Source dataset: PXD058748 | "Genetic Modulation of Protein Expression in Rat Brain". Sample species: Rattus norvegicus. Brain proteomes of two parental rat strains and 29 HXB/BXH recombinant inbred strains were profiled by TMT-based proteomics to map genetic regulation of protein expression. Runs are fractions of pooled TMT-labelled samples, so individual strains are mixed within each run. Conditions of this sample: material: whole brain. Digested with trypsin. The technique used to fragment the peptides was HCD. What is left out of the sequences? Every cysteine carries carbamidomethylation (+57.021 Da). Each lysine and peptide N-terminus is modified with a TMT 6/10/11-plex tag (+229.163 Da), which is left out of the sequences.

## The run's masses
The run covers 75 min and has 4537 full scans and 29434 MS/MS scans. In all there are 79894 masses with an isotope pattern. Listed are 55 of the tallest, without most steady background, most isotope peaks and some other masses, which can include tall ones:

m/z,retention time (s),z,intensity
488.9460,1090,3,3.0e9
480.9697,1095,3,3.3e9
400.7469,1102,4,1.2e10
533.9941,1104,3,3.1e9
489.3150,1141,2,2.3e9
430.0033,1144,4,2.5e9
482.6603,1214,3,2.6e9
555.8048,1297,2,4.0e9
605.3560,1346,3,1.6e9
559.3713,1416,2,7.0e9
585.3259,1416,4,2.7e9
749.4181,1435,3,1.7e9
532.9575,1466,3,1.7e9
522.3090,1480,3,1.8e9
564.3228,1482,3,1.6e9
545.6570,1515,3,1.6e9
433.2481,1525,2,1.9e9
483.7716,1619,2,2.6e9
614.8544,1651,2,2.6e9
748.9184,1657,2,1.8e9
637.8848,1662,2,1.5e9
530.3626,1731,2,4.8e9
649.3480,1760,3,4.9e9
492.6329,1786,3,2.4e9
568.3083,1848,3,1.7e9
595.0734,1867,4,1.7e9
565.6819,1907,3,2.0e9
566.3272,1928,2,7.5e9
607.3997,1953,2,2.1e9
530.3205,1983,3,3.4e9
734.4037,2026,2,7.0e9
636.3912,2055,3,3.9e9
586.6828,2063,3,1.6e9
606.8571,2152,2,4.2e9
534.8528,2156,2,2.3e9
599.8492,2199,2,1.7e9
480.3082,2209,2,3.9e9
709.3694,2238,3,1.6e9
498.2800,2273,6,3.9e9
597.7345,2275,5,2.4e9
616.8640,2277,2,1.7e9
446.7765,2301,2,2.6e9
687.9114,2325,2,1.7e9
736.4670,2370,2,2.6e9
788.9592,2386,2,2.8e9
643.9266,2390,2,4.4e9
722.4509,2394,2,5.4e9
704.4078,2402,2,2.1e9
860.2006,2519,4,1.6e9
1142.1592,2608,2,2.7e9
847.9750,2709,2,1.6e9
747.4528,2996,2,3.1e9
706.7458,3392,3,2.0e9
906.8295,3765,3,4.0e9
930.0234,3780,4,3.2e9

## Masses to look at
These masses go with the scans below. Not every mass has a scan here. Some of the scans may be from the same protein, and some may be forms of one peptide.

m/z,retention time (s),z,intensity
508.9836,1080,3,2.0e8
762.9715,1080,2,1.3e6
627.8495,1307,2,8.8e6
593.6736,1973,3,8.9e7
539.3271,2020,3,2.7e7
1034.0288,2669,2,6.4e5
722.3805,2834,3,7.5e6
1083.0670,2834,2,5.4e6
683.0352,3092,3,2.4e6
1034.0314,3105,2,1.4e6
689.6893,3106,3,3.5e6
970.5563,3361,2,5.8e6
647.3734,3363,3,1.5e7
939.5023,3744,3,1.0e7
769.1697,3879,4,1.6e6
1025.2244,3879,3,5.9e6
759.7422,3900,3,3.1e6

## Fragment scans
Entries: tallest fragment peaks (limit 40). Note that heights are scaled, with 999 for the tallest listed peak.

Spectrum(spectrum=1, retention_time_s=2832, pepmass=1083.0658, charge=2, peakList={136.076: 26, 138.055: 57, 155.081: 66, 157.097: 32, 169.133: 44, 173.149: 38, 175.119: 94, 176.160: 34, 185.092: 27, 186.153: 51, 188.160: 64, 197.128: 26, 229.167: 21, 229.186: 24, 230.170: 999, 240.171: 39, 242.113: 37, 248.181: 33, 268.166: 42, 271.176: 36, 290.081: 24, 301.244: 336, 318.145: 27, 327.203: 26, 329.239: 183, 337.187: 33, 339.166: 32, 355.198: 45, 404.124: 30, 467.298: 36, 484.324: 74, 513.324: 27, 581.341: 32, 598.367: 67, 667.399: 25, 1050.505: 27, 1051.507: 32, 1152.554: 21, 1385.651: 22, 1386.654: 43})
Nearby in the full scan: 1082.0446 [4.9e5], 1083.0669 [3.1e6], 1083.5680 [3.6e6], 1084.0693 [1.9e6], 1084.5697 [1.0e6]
Best match: VPSPGISFTYCENPVLR, 99%
What each peak is:
136.076,immonium Y
175.119,y1
230.170,intact tag
242.113,internal SPG
268.166,internal PGI
271.176,y2-NH3
301.244,a1
329.239,b1
339.166,internal PSPG
355.198,internal SPGI
404.124,internal CEN
467.298,y4-NH3
484.324,y4
513.324,b3
581.341,y5-NH3
598.367,y5
667.399,b5
1050.505,y8
1051.507,y8 iso1
1385.651,y11

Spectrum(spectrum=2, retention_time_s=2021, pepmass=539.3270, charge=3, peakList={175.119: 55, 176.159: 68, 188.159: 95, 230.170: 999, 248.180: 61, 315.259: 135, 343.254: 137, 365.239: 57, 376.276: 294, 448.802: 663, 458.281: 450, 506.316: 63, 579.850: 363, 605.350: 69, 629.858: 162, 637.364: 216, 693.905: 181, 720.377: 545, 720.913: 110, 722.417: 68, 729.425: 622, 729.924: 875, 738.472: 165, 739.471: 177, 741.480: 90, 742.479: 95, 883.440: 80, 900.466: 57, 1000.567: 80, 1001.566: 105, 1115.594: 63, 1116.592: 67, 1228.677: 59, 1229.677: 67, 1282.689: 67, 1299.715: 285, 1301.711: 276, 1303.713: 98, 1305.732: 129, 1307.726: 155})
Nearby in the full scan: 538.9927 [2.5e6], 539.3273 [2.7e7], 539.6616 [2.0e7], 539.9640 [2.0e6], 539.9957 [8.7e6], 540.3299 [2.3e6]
Best match: LDFDYKK, 99%
What each peak is:
230.170,intact tag
315.259,a1
343.254,b1
376.276,y1
448.802,y3(2+)
458.281,b2
506.316,y4(2+)
579.850,y5(2+)
605.350,b3
637.364,y6(2+)
720.377,b4
883.440,b5

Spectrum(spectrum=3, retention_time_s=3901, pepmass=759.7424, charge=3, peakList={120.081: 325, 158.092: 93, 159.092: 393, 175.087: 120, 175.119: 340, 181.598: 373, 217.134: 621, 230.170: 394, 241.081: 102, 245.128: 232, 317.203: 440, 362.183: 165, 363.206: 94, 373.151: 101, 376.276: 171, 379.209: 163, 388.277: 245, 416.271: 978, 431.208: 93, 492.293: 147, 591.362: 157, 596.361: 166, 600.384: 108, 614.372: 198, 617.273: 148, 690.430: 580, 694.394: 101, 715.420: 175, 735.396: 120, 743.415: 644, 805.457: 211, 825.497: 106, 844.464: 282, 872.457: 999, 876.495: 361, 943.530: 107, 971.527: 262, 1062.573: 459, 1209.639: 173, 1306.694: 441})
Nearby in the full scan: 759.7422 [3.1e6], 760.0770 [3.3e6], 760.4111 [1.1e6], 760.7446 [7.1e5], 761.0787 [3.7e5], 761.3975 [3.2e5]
Best match: SVPTEEVPFWADVVLGFR, 99%
What each peak is:
120.081,immonium F
158.092,y1-NH3
159.092,immonium W
175.119,y1
217.134,internal PF-CO
230.170,intact tag
245.128,internal PF
317.203,b1
362.183,y3-NH3
373.151,internal WAD
379.209,y3
388.277,a2
416.271,b2
431.208,internal PFW
492.293,y4
591.362,y5
596.361,b4-H2O
614.372,b4
617.273,internal PFWAD
690.430,y6
715.420,a5
743.415,b5
805.457,y7
844.464,a6
872.457,b6
876.495,y8
943.530,a7
971.527,b7
1062.573,y9
1209.639,y10
1306.694,y11

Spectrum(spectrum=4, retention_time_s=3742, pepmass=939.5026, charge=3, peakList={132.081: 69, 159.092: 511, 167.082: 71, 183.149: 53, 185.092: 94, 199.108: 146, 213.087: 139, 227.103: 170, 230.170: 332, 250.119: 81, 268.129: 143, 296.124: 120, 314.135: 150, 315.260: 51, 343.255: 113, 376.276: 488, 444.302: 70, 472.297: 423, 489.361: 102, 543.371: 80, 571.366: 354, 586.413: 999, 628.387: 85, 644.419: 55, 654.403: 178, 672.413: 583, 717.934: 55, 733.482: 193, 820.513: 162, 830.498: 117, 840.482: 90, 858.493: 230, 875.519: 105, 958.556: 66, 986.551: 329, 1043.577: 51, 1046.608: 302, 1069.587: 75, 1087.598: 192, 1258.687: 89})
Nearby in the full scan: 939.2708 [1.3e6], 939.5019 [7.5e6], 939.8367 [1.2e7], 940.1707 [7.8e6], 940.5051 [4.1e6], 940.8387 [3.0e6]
Best match: LEVTWQTPSTWPDPESFPLK, 99%
What each peak is:
159.092,immonium W
167.082,internal PS-H2O
185.092,internal PS
199.108,internal TP
213.087,internal PD
227.103,internal PE
230.170,intact tag
296.124,internal PES-H2O
314.135,internal PES
315.260,a1
343.255,b1
376.276,y1
444.302,a2
472.297,b2
489.361,y2
543.371,a3
571.366,b3
586.413,y3
644.419,a4
654.403,b4-H2O
672.413,b4
733.482,y4
820.513,y5
830.498,a5
840.482,b5-H2O
858.493,b5
958.556,a6
986.551,b6
1046.608,y7
1069.587,b7-H2O
1087.598,b7
1258.687,y9

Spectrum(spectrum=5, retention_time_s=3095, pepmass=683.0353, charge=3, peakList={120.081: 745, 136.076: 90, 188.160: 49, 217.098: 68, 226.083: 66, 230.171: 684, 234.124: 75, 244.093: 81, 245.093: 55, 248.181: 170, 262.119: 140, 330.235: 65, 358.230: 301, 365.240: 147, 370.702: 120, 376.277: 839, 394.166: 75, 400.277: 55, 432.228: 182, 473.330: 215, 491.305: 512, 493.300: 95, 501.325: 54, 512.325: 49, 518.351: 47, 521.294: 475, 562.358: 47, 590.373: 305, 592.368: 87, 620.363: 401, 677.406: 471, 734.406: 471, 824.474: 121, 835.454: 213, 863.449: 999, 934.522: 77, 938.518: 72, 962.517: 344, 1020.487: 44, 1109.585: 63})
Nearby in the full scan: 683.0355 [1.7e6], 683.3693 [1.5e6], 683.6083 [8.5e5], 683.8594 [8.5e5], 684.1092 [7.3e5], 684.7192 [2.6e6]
Best match: QYVNEVFNFSVDK, 99%
What each peak is:
120.081,immonium F
136.076,immonium Y
226.083,internal NE-H2O
230.171,intact tag
234.124,internal FN-CO
244.093,internal NE
262.119,internal FN
330.235,a1
358.230,b1
376.277,y1
491.305,y2
493.300,a2
521.294,b2
590.373,y3
592.368,a3
620.363,b3
677.406,y4
734.406,b4
824.474,y5
835.454,a5
863.449,b5
934.522,a6
938.518,y6
962.517,b6
1109.585,b7

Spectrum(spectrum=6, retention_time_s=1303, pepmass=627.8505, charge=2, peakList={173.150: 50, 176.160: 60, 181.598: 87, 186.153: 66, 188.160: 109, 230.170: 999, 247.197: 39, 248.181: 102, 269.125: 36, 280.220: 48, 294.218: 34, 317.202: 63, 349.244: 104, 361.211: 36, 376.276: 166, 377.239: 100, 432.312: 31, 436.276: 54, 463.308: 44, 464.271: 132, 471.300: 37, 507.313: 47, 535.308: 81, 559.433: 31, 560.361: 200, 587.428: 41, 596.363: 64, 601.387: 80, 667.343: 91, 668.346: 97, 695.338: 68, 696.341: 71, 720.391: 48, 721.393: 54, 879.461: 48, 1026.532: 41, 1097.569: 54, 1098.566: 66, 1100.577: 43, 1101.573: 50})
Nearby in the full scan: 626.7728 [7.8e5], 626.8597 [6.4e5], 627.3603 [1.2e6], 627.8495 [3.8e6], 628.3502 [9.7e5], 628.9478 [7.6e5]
Best match: FSACPSK, 99%
What each peak is:
230.170,intact tag
349.244,a1
376.276,y1
377.239,b1
436.276,a2
463.308,y2
464.271,b2
507.313,a3
535.308,b3
560.361,y3
667.343,a4
695.338,b4
720.391,y4

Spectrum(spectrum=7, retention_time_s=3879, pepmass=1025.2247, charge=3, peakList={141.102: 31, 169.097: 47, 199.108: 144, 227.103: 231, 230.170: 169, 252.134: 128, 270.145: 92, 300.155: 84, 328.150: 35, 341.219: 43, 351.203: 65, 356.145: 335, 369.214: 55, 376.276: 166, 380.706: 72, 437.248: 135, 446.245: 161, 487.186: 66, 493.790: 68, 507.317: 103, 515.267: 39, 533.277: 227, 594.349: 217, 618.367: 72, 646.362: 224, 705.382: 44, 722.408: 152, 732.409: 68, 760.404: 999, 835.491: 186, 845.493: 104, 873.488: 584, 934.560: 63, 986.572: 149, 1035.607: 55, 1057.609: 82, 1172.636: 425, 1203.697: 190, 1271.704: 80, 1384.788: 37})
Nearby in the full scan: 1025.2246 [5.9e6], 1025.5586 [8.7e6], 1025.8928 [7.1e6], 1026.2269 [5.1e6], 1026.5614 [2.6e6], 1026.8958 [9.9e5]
Best match: TDSINILADVLPEEMPATVLQSMK, 99%
What each peak is:
141.102,internal PA-CO
169.097,internal PA
199.108,internal PE-CO
227.103,internal PE
230.170,intact tag
252.134,internal PAT-H2O
270.145,internal PAT
300.155,internal LAD
341.219,internal INI
356.145,internal PEE
369.214,internal PATV
376.276,y1
446.245,b2
487.186,internal PEEM
507.317,y2
515.267,b3-H2O
533.277,b3
594.349,y3
618.367,a4
646.362,b4
705.382,y4-NH3
722.408,y4
732.409,a5
760.404,b5
835.491,y5
845.493,a6
873.488,b6
934.560,y6
986.572,b7
1035.607,y7
1057.609,b8
1172.636,b9
1203.697,y9
1271.704,b10
1384.788,b11

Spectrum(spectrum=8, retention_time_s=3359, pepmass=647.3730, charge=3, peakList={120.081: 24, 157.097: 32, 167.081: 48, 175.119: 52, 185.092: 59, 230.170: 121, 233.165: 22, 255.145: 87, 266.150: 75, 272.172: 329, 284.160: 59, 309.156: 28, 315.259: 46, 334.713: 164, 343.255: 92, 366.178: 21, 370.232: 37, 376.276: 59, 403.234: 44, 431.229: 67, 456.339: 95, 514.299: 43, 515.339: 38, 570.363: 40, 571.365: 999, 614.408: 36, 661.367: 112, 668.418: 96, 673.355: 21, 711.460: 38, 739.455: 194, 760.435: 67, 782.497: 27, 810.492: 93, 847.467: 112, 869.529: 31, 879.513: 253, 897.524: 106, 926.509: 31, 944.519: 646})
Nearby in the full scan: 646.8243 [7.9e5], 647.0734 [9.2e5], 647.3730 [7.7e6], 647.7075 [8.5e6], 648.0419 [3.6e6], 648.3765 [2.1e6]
Best match: ILDPAASVPSVFIEPR, 99%
What each peak is:
120.081,immonium F
157.097,internal PS-CO
167.081,internal PS-H2O
175.119,y1
185.092,internal PS
230.170,intact tag
255.145,y2-NH3
266.150,internal SVP-H2O
272.172,y2
284.160,internal SVP
315.259,a1
343.255,b1
431.229,internal PSVF
456.339,b2
514.299,y4
571.365,b3
661.367,y5
668.418,b4
673.355,internal PSVFIE
711.460,a5
739.455,b5
760.435,y6
782.497,a6
810.492,b6
847.467,y7
869.529,a7
879.513,b7-H2O
897.524,b7
926.509,y8-H2O
944.519,y8

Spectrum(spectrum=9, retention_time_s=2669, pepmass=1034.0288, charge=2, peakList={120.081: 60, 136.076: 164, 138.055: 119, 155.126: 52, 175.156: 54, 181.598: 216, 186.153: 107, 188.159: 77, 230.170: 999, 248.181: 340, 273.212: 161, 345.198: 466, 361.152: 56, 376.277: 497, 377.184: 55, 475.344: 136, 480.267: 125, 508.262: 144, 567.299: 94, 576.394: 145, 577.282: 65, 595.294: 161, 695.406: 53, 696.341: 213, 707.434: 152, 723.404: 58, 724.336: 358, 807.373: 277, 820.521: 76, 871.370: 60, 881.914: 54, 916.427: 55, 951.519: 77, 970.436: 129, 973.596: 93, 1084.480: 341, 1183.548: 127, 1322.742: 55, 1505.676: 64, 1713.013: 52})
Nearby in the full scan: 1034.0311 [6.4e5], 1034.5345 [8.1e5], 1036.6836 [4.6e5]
Best match: DYSEM[+15.9949]YNVIMTVK, 99%
What each peak is:
136.076,immonium Y
230.170,intact tag
345.198,b1
376.277,y1
377.184,internal YNV
475.344,y2
480.267,a2
508.262,b2
567.299,a3
576.394,y3
577.282,b3-H2O
595.294,b3
696.341,a4
707.434,y4
724.336,b4
807.373,b5-CH4SO
820.521,y5
871.370,b5
970.436,b6-CH4SO
1084.480,b7-CH4SO
1183.548,b8-CH4SO

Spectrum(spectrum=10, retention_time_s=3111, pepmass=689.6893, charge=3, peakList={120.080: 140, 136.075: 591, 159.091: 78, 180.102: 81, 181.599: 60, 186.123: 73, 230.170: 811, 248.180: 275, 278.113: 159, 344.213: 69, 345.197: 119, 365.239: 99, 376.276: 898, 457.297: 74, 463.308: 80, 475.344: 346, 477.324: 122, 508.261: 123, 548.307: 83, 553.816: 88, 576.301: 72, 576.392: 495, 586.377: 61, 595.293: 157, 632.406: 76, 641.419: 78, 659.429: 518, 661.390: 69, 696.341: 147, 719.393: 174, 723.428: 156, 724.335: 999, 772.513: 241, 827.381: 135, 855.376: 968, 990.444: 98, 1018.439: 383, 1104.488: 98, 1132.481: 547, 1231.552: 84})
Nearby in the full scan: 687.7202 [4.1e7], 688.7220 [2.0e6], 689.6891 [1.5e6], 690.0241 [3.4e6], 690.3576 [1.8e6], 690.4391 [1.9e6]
Same neutral mass as scan 9, in a different charge state, but 7 min later. A modification may sit on another residue here, which would move the fragments between the two sites. Shared peaks include that scan's b1, b2, b3, b4, y1, y2 and y3.
Best match: DYSEMYNVIM[+15.9949]TVK, 99%
What each peak is:
136.075,immonium Y
230.170,intact tag
278.113,internal YN
345.197,b1
376.276,y1
475.344,y2
508.261,b2
576.392,y3
595.293,b3
659.429,y4-CH4SO
696.341,a4
723.428,y4
724.335,b4
772.513,y5-CH4SO
827.381,a5
855.376,b5
990.444,a6
1018.439,b6
1104.488,a7
1132.481,b7
1231.552,b8

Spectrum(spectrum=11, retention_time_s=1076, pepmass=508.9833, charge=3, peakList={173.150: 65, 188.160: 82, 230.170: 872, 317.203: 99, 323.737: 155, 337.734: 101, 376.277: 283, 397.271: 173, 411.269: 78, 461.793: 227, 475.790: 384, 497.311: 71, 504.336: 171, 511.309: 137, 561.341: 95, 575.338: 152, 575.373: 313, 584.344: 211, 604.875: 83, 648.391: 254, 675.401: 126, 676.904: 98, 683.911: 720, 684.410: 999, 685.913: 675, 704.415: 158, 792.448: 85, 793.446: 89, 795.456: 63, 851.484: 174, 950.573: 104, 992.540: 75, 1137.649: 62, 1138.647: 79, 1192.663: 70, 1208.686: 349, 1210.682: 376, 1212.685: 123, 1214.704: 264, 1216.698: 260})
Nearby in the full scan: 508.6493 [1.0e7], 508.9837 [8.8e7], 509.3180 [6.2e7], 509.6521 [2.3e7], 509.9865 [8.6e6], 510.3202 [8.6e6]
Best match: SKFEAQK, 99%
What each peak is:
230.170,intact tag
317.203,b1
337.734,b2(2+)
376.277,y1
411.269,b3(2+)
475.790,b4(2+)
504.336,y2
511.309,b5(2+)
575.338,b6(2+)
575.373,y3
604.875,y6(2+)
704.415,y4
851.484,y5
950.573,b4

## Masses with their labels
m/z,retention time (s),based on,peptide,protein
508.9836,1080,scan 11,SKFEAQK,Idh1
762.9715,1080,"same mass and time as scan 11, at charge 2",SKFEAQK,Idh1
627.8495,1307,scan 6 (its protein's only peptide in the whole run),FSACPSK,Kcna6 (rests on one peptide)
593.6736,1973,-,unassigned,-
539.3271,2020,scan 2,LDFDYKK,Sh3gl2 (or a close relative)
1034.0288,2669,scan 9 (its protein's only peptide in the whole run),DYSEM[+15.9949]YNVIMTVK,Slc6a17 (rests on one peptide)
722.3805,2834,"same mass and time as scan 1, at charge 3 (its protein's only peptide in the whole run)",VPSPGISFTYCENPVLR,Plxnb2 (rests on one peptide)
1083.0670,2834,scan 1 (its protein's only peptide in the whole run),VPSPGISFTYCENPVLR,Plxnb2 (rests on one peptide)
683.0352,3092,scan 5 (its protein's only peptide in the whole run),QYVNEVFNFSVDK,Gramd1b (rests on one peptide)
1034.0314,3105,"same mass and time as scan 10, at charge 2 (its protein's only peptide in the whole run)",DYSEMYNVIM[+15.9949]TVK,Slc6a17 (rests on one peptide)
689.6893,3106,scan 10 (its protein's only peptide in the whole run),DYSEMYNVIM[+15.9949]TVK,Slc6a17 (rests on one peptide)
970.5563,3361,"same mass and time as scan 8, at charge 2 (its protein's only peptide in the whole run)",ILDPAASVPSVFIEPR,KIAA1549 homolog (D3Z9D0) (rests on one peptide)
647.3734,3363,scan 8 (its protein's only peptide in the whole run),ILDPAASVPSVFIEPR,KIAA1549 homolog (D3Z9D0) (rests on one peptide)
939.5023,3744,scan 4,LEVTWQTPSTWPDPESFPLK,Cntfr
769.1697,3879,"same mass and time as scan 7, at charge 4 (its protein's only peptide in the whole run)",TDSINILADVLPEEMPATVLQSMK,Strip2 (rests on one peptide)
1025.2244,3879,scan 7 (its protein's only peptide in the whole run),TDSINILADVLPEEMPATVLQSMK,Strip2 (rests on one peptide)
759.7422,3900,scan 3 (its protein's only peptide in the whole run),SVPTEEVPFWADVVLGFR,Ddo (rests on one peptide)